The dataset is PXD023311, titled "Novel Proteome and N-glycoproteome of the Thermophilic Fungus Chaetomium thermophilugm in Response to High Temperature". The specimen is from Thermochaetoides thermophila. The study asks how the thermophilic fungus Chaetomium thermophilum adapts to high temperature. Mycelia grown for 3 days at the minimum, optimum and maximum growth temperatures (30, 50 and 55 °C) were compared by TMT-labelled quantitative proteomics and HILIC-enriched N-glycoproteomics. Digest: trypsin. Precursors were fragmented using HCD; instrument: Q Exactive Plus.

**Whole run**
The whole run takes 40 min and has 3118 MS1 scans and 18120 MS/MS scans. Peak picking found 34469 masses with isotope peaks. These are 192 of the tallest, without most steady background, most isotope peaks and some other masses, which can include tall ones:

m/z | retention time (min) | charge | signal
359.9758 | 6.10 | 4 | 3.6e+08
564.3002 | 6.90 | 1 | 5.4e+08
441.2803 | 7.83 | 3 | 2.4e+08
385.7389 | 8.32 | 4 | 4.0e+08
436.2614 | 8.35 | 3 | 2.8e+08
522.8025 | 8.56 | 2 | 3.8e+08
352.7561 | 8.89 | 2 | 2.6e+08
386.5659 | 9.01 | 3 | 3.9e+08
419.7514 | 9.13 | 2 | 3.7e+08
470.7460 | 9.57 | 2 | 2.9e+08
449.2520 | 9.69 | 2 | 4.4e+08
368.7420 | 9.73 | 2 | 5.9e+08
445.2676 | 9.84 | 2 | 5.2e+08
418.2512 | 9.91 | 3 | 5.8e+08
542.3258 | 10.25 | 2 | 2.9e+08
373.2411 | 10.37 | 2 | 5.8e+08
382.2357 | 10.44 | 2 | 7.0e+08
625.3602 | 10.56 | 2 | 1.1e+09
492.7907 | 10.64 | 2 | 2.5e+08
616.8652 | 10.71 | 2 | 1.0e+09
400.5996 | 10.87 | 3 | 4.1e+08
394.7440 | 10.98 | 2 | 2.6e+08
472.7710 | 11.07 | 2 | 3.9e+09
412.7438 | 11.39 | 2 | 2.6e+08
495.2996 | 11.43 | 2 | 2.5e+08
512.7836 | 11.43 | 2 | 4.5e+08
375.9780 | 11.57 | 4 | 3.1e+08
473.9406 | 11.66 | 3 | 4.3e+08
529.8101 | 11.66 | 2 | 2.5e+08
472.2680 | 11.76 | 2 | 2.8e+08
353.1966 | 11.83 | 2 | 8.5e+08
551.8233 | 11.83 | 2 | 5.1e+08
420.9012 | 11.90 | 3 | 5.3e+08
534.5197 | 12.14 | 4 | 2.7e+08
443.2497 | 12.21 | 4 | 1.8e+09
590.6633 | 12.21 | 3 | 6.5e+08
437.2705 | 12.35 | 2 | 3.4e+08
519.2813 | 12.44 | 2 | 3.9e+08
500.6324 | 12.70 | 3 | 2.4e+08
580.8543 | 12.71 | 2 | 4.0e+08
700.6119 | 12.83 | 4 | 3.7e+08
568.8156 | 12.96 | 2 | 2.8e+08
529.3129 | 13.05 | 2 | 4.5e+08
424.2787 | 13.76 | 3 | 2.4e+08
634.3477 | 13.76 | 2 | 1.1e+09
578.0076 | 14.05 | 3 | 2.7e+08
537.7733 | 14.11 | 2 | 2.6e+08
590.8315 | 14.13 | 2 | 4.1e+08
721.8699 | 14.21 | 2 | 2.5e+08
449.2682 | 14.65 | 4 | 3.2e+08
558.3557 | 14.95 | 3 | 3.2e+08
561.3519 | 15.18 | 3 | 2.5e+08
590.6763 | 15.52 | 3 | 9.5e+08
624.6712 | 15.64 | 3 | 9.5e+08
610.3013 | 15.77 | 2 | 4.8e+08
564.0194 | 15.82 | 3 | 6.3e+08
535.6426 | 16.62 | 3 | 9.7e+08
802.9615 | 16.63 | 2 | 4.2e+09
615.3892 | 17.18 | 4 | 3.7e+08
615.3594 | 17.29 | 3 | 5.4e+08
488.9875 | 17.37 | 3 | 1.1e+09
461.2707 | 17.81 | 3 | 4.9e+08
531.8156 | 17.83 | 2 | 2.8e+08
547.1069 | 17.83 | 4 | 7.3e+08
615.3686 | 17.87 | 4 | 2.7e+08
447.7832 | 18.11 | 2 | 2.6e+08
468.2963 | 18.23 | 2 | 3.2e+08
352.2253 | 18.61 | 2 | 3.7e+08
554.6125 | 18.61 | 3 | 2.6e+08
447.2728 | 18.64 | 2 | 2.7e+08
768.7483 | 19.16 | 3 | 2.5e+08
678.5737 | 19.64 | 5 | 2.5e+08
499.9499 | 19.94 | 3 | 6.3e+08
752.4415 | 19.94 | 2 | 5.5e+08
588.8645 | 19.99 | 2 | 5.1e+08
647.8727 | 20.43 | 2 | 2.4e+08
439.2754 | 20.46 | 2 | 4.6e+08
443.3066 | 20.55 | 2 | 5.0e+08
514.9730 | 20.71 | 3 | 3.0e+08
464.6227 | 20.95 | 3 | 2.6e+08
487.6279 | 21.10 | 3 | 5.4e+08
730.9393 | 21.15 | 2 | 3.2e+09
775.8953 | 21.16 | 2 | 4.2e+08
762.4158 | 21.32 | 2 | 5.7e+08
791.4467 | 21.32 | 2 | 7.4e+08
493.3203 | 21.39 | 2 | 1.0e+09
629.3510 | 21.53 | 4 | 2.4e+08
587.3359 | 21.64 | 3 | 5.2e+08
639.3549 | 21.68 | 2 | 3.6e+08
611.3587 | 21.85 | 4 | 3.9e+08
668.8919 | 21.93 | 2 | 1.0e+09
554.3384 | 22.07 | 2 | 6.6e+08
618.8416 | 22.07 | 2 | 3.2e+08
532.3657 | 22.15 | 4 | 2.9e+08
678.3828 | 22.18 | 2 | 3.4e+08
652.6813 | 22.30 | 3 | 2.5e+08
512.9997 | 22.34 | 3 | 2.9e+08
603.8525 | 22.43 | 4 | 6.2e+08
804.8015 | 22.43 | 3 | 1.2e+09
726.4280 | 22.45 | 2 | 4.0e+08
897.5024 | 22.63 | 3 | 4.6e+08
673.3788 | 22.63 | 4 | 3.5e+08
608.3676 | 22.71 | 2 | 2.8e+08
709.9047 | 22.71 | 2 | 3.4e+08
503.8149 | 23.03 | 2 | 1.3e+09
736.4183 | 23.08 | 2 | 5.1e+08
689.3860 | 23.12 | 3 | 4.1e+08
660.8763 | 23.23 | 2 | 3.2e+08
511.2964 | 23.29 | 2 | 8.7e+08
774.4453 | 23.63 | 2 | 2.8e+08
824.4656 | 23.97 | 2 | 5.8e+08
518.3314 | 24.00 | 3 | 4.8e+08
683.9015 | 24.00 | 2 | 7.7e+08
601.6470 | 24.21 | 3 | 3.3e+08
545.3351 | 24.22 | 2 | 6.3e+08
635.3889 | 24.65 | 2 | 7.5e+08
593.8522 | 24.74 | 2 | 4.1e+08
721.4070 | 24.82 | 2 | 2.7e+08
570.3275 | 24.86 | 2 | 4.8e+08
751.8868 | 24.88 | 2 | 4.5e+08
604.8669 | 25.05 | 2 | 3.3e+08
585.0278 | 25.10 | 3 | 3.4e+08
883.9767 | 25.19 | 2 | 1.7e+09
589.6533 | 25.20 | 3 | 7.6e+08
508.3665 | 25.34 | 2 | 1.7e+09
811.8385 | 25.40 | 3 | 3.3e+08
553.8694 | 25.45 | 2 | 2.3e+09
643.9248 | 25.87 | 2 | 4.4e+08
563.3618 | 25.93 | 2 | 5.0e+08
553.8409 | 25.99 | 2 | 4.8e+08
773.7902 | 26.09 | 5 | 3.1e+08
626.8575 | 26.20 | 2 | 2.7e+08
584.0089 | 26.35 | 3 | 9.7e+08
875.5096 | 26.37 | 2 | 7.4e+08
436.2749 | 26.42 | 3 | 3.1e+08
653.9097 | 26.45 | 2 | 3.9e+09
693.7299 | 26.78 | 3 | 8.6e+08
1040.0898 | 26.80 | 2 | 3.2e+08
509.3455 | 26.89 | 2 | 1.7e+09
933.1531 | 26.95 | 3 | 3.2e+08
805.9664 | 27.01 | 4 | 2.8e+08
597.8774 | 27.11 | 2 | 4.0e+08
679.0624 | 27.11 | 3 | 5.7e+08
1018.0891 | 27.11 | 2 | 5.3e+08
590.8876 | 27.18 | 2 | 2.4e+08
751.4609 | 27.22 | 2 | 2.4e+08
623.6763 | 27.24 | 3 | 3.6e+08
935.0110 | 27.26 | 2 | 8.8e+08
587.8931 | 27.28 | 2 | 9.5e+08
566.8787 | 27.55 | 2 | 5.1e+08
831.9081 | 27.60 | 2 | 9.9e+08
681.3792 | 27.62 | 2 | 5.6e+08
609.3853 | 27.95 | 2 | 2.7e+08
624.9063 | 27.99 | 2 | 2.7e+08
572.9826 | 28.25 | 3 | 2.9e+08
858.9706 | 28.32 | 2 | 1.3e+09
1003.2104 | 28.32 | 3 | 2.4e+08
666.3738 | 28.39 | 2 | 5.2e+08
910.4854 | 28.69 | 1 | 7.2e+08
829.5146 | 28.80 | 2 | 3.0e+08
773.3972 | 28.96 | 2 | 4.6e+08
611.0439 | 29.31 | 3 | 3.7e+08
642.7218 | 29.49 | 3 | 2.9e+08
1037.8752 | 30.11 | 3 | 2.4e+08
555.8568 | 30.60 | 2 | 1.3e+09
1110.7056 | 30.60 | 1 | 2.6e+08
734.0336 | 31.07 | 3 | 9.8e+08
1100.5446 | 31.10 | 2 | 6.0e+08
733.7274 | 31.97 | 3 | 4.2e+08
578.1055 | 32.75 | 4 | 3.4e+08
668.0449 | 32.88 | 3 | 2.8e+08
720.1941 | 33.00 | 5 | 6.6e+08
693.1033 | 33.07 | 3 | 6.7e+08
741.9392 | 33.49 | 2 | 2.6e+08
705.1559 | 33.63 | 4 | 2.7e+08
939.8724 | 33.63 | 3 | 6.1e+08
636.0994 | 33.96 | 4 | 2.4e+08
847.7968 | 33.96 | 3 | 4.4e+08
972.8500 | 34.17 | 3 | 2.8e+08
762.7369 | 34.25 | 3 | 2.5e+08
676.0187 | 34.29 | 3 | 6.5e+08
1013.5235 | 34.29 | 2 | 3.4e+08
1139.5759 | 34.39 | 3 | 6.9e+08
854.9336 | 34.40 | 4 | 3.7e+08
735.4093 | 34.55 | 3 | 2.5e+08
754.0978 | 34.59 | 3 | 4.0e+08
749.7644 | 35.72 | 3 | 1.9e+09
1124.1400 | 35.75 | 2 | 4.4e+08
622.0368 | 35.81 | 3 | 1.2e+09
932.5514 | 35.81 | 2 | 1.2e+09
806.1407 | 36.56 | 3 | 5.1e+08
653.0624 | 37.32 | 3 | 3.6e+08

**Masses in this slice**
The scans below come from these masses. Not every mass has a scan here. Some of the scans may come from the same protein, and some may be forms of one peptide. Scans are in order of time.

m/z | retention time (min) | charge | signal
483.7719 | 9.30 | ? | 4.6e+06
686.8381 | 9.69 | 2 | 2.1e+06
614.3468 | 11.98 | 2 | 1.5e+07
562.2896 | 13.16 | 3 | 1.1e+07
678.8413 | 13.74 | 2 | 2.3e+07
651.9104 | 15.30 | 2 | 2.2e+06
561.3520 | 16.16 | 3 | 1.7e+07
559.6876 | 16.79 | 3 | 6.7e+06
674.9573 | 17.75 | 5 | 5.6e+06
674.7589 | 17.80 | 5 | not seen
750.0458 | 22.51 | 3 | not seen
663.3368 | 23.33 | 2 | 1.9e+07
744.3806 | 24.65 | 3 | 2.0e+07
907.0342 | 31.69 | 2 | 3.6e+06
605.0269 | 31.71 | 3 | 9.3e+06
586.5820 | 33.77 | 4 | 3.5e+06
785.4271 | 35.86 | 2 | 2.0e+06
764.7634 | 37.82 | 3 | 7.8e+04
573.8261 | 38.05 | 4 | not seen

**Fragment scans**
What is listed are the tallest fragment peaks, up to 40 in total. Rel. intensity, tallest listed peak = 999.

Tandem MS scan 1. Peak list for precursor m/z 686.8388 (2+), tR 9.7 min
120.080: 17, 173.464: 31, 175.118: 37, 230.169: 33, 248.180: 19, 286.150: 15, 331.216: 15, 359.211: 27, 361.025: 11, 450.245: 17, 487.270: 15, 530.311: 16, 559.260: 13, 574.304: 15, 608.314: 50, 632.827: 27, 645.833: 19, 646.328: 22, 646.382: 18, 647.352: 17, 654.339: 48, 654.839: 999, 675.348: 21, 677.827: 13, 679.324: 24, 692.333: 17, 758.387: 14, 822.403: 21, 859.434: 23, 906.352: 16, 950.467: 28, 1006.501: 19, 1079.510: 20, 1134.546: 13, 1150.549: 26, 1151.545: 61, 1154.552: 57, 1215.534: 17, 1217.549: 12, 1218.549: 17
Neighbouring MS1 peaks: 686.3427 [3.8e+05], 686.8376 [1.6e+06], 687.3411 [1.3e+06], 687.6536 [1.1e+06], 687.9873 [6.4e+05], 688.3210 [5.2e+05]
Fragment annotation: 175.118: y1 +R | 450.245: y3 +FQ | 359.211: b1 +(tmt)-E | 487.270: b2 +Q | 574.304: b3 +S | 675.348: b4 +T | 286.150: y2-NH3 | 822.403: y7-CH4SO | 950.467: y8-CH4SO | 758.387: b5-CH4SO | 859.434: b6-CH4SO | 1006.501: b7-CH4SO | 331.216: a1 | 647.352: a4 | 654.839: parent-CH4SO(2+) | 677.827: parent-H2O(2+) | 120.080: imm. F | 230.169: whole tag
Possible peptides: {"(tmt)-EQSTM(ox)TFQR": "90%"}

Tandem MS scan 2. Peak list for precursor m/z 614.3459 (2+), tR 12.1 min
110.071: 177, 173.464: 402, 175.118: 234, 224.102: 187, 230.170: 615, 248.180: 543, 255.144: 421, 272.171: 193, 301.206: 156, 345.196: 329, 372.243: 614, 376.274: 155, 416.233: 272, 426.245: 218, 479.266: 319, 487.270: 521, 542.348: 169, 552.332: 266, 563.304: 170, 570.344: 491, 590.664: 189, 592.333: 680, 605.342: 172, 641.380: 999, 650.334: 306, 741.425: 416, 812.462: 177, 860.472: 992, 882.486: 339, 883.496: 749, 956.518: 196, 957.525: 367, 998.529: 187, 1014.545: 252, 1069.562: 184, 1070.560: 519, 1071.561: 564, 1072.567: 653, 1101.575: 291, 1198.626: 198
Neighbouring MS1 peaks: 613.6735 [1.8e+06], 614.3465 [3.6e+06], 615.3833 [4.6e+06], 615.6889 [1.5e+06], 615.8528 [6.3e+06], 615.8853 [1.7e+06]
Fragment annotation: 175.118: y1 +R | 272.171: y2 +P | 741.425: y7 | 812.462: y8 +A | 883.496: y9 +A | 345.196: b1 +(tmt)-D | 416.233: b2 +A | 487.270: b3 +A | 956.518: b8 | 255.144: y2-NH3 | 605.342: parent-H2O(2+) | 230.170: whole tag
Possible peptides: {"(tmt)-DAAPLGTTPR": "99%"}

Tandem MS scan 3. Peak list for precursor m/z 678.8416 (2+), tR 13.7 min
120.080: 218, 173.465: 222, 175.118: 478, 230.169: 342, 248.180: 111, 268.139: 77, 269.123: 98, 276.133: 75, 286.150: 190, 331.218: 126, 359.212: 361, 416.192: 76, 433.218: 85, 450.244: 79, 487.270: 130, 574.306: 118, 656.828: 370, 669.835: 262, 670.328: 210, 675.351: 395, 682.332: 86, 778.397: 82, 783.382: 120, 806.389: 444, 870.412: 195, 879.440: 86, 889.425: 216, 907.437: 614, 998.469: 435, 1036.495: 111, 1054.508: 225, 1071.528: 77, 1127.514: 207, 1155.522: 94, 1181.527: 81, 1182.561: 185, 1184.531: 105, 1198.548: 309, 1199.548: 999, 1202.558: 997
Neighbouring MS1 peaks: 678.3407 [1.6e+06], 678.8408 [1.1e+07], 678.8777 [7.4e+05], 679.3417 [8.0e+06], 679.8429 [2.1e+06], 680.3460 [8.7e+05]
Against scan 1, the neutral mass is about 15.99 Da lighter. Shared peaks include that scan's b1, b2, b3, b4, y1 and y3.
Fragment annotation: 175.118: y1 +R | 450.244: y3 +FQ | 682.332: y5 +MT | 783.382: y6 +T | 870.412: y7 +S | 998.469: y8 +Q | 359.212: b1 +(tmt)-E | 487.270: b2 +Q | 574.306: b3 +S | 675.351: b4 +T | 806.389: b5 +M | 907.437: b6 +T | 1054.508: b7 +F | 1182.561: b8 +Q | 286.150: y2-NH3 | 433.218: y3-NH3 | 889.425: b6-H2O | 1036.495: b7-H2O | 331.218: a1 | 778.397: a5 | 879.440: a6 | 669.835: parent-H2O(2+) | 670.328: parent-NH3(2+) | 276.133: FQ internal | 120.080: imm. F | 230.169: whole tag
Possible peptides: {"(tmt)-EQSTMTFQR": "99%"}

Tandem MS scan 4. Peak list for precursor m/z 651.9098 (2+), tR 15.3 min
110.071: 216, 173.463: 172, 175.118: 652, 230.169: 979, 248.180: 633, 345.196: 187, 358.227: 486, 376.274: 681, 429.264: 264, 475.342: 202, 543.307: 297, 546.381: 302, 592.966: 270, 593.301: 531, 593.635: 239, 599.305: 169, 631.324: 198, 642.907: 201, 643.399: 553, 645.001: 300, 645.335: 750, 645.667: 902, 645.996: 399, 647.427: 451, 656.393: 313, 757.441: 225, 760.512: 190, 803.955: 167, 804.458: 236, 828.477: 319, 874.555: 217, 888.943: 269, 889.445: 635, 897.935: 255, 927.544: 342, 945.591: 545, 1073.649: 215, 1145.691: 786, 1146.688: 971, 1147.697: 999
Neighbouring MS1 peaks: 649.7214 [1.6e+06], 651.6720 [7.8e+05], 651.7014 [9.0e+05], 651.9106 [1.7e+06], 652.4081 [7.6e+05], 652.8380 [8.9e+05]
Fragment annotation: 376.274: y1 +K(tmt) | 475.342: y2 +V | 546.381: y3 +A | 647.427: y4 +T | 760.512: y5 +L | 874.555: y6 +N | 945.591: y7 +A | 358.227: b1 +(tmt)-Q | 429.264: b2 +A | 543.307: b3 +N | 656.393: b4 +L | 757.441: b5 +T | 828.477: b6 +A | 927.544: b7 +V | 642.907: parent-H2O(2+) | 643.399: parent-NH3(2+) | 230.169: whole tag
Possible peptides: {"(tmt)-QANLTAVK(tmt)": "99%"}

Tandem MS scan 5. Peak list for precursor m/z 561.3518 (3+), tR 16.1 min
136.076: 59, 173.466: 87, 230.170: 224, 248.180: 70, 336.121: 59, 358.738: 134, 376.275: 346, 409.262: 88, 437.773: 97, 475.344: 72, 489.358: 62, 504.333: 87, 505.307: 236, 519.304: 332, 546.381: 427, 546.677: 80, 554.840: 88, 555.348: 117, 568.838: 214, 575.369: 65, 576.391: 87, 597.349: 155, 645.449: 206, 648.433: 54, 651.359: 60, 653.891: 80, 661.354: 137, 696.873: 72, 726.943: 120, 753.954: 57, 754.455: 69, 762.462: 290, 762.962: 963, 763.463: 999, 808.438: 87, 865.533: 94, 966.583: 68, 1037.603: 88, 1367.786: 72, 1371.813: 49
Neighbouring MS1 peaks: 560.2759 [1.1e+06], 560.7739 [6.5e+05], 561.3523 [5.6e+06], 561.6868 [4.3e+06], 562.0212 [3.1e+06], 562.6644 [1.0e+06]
Fragment annotation: 376.275: y1 +K(tmt) | 489.358: y2 +L | 546.381: y3 +G | 645.449: y4 +V | 865.533: y6 +GY | 966.583: y7 +T | 358.738: b2(2+) +(tmt)-K(tmt)E | 409.262: b3(2+) +T | 437.773: b4(2+) +G | 1037.603: b5 +Y | 519.304: b5(2+) | 568.838: b6(2+) +V | 597.349: b7(2+) +G | 653.891: b8(2+) +L | 555.348: parent-H2O(3+) | 136.076: imm. Y | 230.170: whole tag
Possible peptides: {"(tmt)-K(tmt)ETGYVGLK(tmt)": "99%"}

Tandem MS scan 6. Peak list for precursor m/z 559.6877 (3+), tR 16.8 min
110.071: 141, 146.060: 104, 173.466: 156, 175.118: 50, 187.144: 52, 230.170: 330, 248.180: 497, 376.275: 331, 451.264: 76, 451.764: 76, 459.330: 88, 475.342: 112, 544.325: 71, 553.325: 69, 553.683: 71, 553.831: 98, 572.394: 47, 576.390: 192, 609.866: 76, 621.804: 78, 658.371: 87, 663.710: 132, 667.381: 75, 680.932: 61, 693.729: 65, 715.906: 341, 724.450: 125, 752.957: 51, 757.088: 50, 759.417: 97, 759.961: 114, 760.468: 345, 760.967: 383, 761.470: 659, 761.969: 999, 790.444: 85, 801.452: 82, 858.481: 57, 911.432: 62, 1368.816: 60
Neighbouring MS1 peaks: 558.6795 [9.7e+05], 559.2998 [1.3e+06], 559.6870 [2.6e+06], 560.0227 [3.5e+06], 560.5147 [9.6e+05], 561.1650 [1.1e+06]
Fragment annotation: 376.275: y1 +K(tmt) | 459.330: y4(2+) +ALK(tmt) | 680.932: y9(2+) | 544.325: b4 | 553.683: parent-H2O(3+) | 230.170: whole tag
Possible peptides: {"(tmt)-SGGISEALK(tmt)K(tmt)": "90%"}

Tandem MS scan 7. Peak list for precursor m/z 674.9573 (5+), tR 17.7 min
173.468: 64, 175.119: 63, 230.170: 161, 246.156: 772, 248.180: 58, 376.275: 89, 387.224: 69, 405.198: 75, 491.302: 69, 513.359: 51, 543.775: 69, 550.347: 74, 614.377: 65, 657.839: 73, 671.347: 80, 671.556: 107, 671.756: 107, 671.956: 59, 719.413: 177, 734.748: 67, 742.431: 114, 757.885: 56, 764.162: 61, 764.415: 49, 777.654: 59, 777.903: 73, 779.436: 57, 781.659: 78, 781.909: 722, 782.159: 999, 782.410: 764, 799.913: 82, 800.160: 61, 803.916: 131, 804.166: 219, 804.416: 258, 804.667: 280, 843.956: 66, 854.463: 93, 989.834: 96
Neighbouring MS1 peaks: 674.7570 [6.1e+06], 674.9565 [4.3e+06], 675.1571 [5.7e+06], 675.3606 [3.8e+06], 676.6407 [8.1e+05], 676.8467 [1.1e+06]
Fragment annotation: 175.119: y1 +R | 246.156: y2 +A | 405.198: y6(2+) | 513.359: b3 +(tmt)-LGL | 742.431: b6 +GGD | 550.347: b7(2+) +K(tmt) | 614.377: b8(2+) +Q | 779.436: b11(2+) +NSE | 843.956: b12(2+) +E | 734.748: b15(3+) +ASK(tmt) | 854.463: b18(3+) +PFD | 671.347: parent-NH3(5+) | 230.170: whole tag
Possible peptides: {"(tmt)-LGLGGDK(tmt)QNSEEASK(tmt)PFDRYEDAR picked at isotope +1": "90%"}

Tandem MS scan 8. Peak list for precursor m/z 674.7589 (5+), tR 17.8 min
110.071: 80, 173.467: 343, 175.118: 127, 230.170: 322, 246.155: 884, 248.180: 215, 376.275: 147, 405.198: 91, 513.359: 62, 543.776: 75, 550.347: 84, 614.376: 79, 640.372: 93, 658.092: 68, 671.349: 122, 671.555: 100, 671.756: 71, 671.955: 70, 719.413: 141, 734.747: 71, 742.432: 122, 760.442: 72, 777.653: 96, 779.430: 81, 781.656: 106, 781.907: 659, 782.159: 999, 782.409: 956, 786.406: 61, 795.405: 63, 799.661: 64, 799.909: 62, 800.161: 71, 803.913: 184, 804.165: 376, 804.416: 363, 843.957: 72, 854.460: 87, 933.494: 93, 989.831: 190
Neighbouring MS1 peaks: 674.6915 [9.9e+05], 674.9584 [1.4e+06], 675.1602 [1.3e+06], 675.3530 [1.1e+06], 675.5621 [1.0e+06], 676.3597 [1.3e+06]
Fragment annotation: 175.118: y1 +R | 246.155: y2 +A | 405.198: y6(2+) | 513.359: b3 +(tmt)-LGL | 742.432: b6 +GGD | 550.347: b7(2+) +K(tmt) | 614.376: b8(2+) +Q | 779.430: b11(2+) +NSE | 843.957: b12(2+) +E | 734.747: b15(3+) +ASK(tmt) | 854.460: b18(3+) +PFD | 671.349: parent-NH3(5+) | 230.170: whole tag | 671.555: parent-NH3(5+) 13C | 671.756: parent-NH3(5+) 13C2 | 671.955: parent-NH3(5+) 13C3
Possible peptides: {"(tmt)-LGLGGDK(tmt)QNSEEASK(tmt)PFDRYEDAR": "90%"}

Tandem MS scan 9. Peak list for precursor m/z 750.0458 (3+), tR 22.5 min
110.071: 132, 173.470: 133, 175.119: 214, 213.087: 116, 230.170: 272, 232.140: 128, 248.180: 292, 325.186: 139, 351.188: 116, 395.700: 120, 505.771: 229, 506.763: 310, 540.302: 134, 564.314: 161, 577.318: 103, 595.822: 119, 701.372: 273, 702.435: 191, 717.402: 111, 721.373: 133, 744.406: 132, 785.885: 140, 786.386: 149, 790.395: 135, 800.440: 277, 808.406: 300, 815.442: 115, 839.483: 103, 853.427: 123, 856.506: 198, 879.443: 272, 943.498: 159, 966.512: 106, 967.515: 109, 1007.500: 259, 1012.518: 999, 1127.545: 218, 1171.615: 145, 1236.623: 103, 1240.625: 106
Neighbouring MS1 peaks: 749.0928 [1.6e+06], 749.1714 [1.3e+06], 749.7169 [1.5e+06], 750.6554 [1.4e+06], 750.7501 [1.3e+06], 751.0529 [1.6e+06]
Fragment annotation: 175.119: y1 +R | 564.314: y4 +EFL | 701.372: y5 +H | 351.188: y5(2+) | 800.440: y6 +V | 1012.518: y8 +PD | 506.763: y8(2+) | 1127.545: y9 +D | 1240.625: y10 +L | 577.318: b3 +(tmt)-TM(ox)V | 721.373: b5 +SG | 808.406: b6 +S | 879.443: b7 +A | 1007.500: b8 +Q | 744.406: b6-CH4SO | 790.395: b6-H2O | 815.442: b7-CH4SO | 943.498: b8-CH4SO | 1171.615: b10-CH4SO | 213.087: DP internal | 110.071: imm. H | 230.170: whole tag
Possible peptides: {"(tmt)-TM(ox)VSGSAQLDPDVHEFLR picked at isotope +1": "99%"}

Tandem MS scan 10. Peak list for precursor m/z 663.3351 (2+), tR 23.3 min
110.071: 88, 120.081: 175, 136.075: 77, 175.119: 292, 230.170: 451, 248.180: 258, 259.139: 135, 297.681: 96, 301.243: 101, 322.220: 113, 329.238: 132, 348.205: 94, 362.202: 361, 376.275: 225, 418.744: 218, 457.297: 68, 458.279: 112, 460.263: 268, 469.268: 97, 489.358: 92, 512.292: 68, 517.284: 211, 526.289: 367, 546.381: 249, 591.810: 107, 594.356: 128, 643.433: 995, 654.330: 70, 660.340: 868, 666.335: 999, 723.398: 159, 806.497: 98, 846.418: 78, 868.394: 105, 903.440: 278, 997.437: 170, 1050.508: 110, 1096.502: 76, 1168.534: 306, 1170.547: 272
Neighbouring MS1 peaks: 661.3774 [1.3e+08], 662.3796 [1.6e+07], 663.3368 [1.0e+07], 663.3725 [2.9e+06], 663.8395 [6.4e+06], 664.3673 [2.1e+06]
Fragment annotation: 175.119: y1 +R | 666.335: y5 | 868.394: y7 +SD | 997.437: y8 +E | 329.238: b1 +(tmt)-V | 458.279: b2 +E | 660.340: b4 +SD | 846.418: b5 +W | 903.440: b6 +G | 1050.508: b7 +F | 259.139: y2-NH3 | 301.243: a1 | 654.330: parent-H2O(2+) | 120.081: imm. F | 230.170: whole tag
Possible peptides: {"(tmt)-VESDWGFTR": "99%"}
Apparently also in the isolation window: (tmt)-LNHELTNMYPGLK(tmt)/3 at m/z 663.37, with 376.275: y1 | 457.297: b2 | 489.358: y2 | 546.381: y3 | 594.356: b3 | 643.433: y4 | 723.398: b4 | 806.497: y5

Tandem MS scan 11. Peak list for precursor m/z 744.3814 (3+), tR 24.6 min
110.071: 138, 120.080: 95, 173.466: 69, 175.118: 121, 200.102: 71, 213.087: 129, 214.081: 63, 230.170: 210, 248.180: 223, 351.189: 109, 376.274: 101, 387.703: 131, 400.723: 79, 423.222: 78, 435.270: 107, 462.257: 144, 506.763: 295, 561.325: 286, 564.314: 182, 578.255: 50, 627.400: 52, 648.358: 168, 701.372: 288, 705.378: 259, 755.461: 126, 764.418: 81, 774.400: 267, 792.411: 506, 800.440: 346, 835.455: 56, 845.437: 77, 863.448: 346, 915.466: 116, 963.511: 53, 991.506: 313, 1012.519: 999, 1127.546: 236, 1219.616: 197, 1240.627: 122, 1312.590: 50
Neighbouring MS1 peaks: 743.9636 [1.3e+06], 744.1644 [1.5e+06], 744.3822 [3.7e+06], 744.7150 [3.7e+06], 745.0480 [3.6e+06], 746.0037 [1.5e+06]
Fragment annotation: 175.118: y1 +R | 435.270: y3 +FL | 564.314: y4 +E | 701.372: y5 +H | 351.189: y5(2+) | 800.440: y6 +V | 400.723: y6(2+) | 915.466: y7 +D | 1012.519: y8 +P | 506.763: y8(2+) | 1127.546: y9 +D | 1240.627: y10 +L | 462.257: b2 +(tmt)-TM | 561.325: b3 +V | 648.358: b4 +S | 705.378: b5 +G | 792.411: b6 +S | 863.448: b7 +A | 991.506: b8 +Q | 1219.616: b10 +LD | 774.400: b6-H2O | 845.437: b7-H2O | 764.418: a6 | 835.455: a7 | 963.511: a8 | 200.102: AQ internal | 213.087: DP internal | 578.255: PDVHE internal | 110.071: imm. H | 120.080: imm. F | 230.170: whole tag
Possible peptides: {"(tmt)-TMVSGSAQLDPDVHEFLR": "99%"}

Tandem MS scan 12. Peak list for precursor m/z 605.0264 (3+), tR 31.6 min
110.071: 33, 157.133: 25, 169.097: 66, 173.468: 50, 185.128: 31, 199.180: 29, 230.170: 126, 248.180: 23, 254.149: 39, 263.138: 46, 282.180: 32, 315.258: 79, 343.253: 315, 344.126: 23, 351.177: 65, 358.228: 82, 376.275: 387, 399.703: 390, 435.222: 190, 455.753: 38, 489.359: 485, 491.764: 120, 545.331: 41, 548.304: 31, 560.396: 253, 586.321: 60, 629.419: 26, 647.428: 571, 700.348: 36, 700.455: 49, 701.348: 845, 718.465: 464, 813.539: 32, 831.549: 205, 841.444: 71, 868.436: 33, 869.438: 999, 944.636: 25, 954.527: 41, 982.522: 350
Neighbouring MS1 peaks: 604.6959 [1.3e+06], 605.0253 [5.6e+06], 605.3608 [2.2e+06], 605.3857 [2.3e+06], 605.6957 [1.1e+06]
Fragment annotation: 376.275: y1 +K(tmt) | 489.359: y2 +L | 560.396: y3 +A | 647.428: y4 +S | 718.465: y5 +A | 831.549: y6 +I | 944.636: y7 +I | 358.228: b2 +(tmt)-GA | 586.321: b4 +PM | 701.348: b5 +D | 869.438: b7 +PA | 982.522: b8 +I | 629.419: y4-H2O | 700.455: y5-H2O | 813.539: y6-H2O | 841.444: a7 | 954.527: a8 | 157.133: AI-CO internal | 169.097: AP internal | 185.128: AI internal | 282.180: PAI internal | 344.126: PMD internal | 230.170: whole tag
Possible peptides: {"(tmt)-GAPMDPAIIASALK(tmt)": "99%"}

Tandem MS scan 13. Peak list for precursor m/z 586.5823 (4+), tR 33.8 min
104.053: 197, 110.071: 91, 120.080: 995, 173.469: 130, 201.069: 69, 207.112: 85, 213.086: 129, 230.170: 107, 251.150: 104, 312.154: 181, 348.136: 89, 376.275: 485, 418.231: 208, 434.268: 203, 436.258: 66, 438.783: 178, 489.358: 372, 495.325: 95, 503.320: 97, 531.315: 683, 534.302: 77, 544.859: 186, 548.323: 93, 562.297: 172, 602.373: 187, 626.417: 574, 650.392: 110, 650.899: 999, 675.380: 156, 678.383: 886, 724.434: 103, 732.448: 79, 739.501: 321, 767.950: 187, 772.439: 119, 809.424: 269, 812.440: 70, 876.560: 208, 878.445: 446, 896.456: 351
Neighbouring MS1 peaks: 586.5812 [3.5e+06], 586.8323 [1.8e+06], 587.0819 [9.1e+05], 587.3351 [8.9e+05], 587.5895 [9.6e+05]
Fragment annotation: 376.275: y1 +K(tmt) | 489.358: y2 +L | 626.417: y3 +H | 739.501: y4 +L | 876.560: y5 +H | 438.783: y5(2+) | 495.325: y6(2+) +L | 544.859: y7(2+) +V | 602.373: y8(2+) +D | 650.899: y9(2+) +P | 434.268: y9(3+) | 724.434: y10(2+) +F | 767.950: y11(2+) +S | 418.231: b2 +(tmt)-GM | 531.315: b3 +I | 678.383: b4 +F | 809.424: b5 +M | 896.456: b6 +S | 878.445: b6-H2O | 503.320: a3 | 650.392: a4 | 213.086: PD internal | 251.150: LH internal | 312.154: PDV internal | 562.297: PDVLH internal | 675.380: PDVLHL internal | 104.053: imm. M | 110.071: imm. H | 120.080: imm. F | 230.170: whole tag
Possible peptides: {"(tmt)-GMIFMSFPDVLHLHLK(tmt)": "99%"}

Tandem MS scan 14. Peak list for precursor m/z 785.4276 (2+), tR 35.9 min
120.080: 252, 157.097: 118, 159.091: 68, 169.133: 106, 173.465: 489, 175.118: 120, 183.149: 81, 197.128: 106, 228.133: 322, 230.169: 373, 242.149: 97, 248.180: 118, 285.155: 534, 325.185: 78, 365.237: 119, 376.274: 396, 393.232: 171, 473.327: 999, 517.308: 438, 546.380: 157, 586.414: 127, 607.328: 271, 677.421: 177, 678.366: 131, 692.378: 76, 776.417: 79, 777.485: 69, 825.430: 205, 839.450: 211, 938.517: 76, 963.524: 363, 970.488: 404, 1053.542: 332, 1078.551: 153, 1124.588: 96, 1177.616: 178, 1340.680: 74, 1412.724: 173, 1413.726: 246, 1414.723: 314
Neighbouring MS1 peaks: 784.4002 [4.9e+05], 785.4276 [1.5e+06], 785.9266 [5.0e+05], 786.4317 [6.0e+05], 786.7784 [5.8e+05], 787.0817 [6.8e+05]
Fragment annotation: 175.118: y1 +R | 517.308: y5 | 963.524: y9 | 1078.551: y10 +D | 1177.616: y11 +V | 393.232: b1 +(tmt)-Y | 607.328: b3 +VD | 678.366: b4 +A | 825.430: b5 +F | 938.517: b6 +L | 1053.542: b7 +D | 1124.588: b8 +A | 365.237: a1 | 776.417: parent-H2O(2+) | 120.080: imm. F | 230.169: whole tag
Possible peptides: {"(tmt)-YVDAFLDALTGR": "99%"}

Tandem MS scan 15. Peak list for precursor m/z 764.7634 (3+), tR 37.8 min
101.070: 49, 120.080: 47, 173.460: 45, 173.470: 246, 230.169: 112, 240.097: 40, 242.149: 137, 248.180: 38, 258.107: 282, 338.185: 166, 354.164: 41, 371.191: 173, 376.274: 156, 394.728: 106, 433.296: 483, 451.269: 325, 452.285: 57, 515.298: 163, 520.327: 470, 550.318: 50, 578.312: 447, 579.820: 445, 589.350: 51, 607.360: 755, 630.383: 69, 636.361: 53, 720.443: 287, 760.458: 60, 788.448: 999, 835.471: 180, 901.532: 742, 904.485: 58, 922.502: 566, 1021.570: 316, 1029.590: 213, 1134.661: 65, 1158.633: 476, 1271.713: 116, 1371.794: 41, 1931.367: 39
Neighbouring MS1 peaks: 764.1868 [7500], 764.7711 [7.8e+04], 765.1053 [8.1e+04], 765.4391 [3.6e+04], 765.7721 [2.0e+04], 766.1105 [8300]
Fragment annotation: 376.274: y1 +K(tmt) | 433.296: y2 +G | 520.327: y3 +S | 607.360: y4 +S | 720.443: y5 +L | 835.471: y6 +D | 922.502: y7 +S | 1021.570: y8 +V | 1134.661: y9 +I | 578.312: b3 +(tmt)-SNF | 788.448: b5 +PL | 901.532: b6 +L | 1029.590: b7 +Q | 1158.633: b8 +E | 1271.713: b9 +I | 589.350: y4-H2O | 904.485: y7-H2O | 550.318: a3 | 760.458: a5 | 240.097: QE-H2O internal | 242.149: LQ internal | 258.107: QE internal | 371.191: LQE internal | 452.285: PLLQ internal | 101.070: imm. Q | 120.080: imm. F | 230.169: whole tag
Possible peptides: {"(tmt)-SNFPLLQEIVSDLSSGK(tmt)": "99%"}

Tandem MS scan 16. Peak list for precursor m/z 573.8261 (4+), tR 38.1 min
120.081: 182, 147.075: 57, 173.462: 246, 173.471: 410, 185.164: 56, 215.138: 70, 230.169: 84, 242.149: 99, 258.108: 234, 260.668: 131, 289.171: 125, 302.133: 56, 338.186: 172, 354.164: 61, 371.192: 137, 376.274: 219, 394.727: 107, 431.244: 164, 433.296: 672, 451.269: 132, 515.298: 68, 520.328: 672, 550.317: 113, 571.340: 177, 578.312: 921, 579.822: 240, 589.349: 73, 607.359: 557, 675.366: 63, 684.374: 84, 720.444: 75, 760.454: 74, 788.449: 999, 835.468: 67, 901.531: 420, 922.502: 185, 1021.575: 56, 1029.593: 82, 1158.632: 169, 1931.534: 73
The same neutral mass as scan 15, at another charge and at about the same time. Recurring here: scan 15's y1, y2, y3, y4, y5, y6, y7 and y8.
Fragment annotation: 376.274: y1 +K(tmt) | 433.296: y2 +G | 520.328: y3 +S | 260.668: y3(2+) | 607.359: y4 +S | 720.444: y5 +L | 835.468: y6 +D | 922.502: y7 +S | 1021.575: y8 +V | 431.244: b2 +(tmt)-SN | 578.312: b3 +F | 675.366: b4 +P | 788.449: b5 +L | 901.531: b6 +L | 1029.593: b7 +Q | 1158.632: b8 +E | 589.349: y4-H2O | 550.317: a3 | 760.454: a5 | 242.149: LQ internal | 258.108: QE internal | 302.133: VSD internal | 371.192: LQE internal | 120.081: imm. F | 230.169: whole tag
Possible peptides: {"(tmt)-SNFPLLQEIVSDLSSGK(tmt)": "99%"}

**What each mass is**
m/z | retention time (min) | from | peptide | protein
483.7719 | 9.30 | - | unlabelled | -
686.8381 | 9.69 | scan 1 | (tmt)-EQSTM(ox)TFQR | LsmAD domain-containing protein (G0S224)
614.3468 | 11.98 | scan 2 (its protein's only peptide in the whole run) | (tmt)-DAAPLGTTPR | Putative actin binding protein (G0SER2) (rests on one peptide)
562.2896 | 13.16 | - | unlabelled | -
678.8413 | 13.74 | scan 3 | (tmt)-EQSTMTFQR | LsmAD domain-containing protein (G0S224)
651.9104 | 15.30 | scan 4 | (tmt)-QANLTAVK(tmt) | Putative mitochondrial translation system protein (G0SGI4)
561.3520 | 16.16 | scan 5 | (tmt)-K(tmt)ETGYVGLK(tmt) | ubiquitinyl hydrolase 1 (G0SF90)
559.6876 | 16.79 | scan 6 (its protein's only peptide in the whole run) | (tmt)-SGGISEALK(tmt)K(tmt) | tRNA-intron lyase (G0SHA1) (rests on one peptide)
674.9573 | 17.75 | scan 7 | (tmt)-LGLGGDK(tmt)QNSEEASK(tmt)PFDRYEDAR picked at isotope +1 | ubiquitinyl hydrolase 1 (G0SF90)
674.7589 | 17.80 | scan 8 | (tmt)-LGLGGDK(tmt)QNSEEASK(tmt)PFDRYEDAR | ubiquitinyl hydrolase 1 (G0SF90)
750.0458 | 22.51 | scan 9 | (tmt)-TM(ox)VSGSAQLDPDVHEFLR picked at isotope +1 | Long-chain fatty acid CoA ligase-like protein (G0S032)
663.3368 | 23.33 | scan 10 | (tmt)-VESDWGFTR | ubiquitinyl hydrolase 1 (G0SF90)
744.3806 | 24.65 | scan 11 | (tmt)-TMVSGSAQLDPDVHEFLR | Long-chain fatty acid CoA ligase-like protein (G0S032)
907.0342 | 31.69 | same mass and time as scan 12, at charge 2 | (tmt)-GAPMDPAIIASALK(tmt) | LsmAD domain-containing protein (G0S224)
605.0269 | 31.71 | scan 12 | (tmt)-GAPMDPAIIASALK(tmt) | LsmAD domain-containing protein (G0S224)
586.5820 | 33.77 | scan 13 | (tmt)-GMIFMSFPDVLHLHLK(tmt) | ubiquitinyl hydrolase 1 (G0SF90)
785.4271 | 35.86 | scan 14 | (tmt)-YVDAFLDALTGR | Putative mitochondrial translation system protein (G0SGI4)
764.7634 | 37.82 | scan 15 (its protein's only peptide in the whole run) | (tmt)-SNFPLLQEIVSDLSSGK(tmt) | Long-chain fatty-acid-CoA ligase-like protein (G0S1U5) (rests on one peptide)
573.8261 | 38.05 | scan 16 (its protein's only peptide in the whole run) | (tmt)-SNFPLLQEIVSDLSSGK(tmt) | Long-chain fatty-acid-CoA ligase-like protein (G0S1U5) (rests on one peptide)

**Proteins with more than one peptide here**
- Scans 1, 3 and 12: 2 peptides of LsmAD domain-containing protein (CTHT_0015730, G0S224, Chaetomium thermophilum). These scans cover residues 138-146 and 328-341 of its 1092 residues.
- Scans 4 and 14: 2 peptides of Putative mitochondrial translation system protein (CTHT_0066440, G0SGI4, Chaetomium thermophilum). These scans cover residues 945-956 and 999-1006 of its 1415 residues.
- Scans 5, 7, 8, 10 and 13: 4 peptides of ubiquitinyl hydrolase 1 (CTHT_0061210, G0SF90, Chaetomium thermophilum). These scans cover residues 188-196, 248-256, 433-448 and 850-873 of its 1195 residues.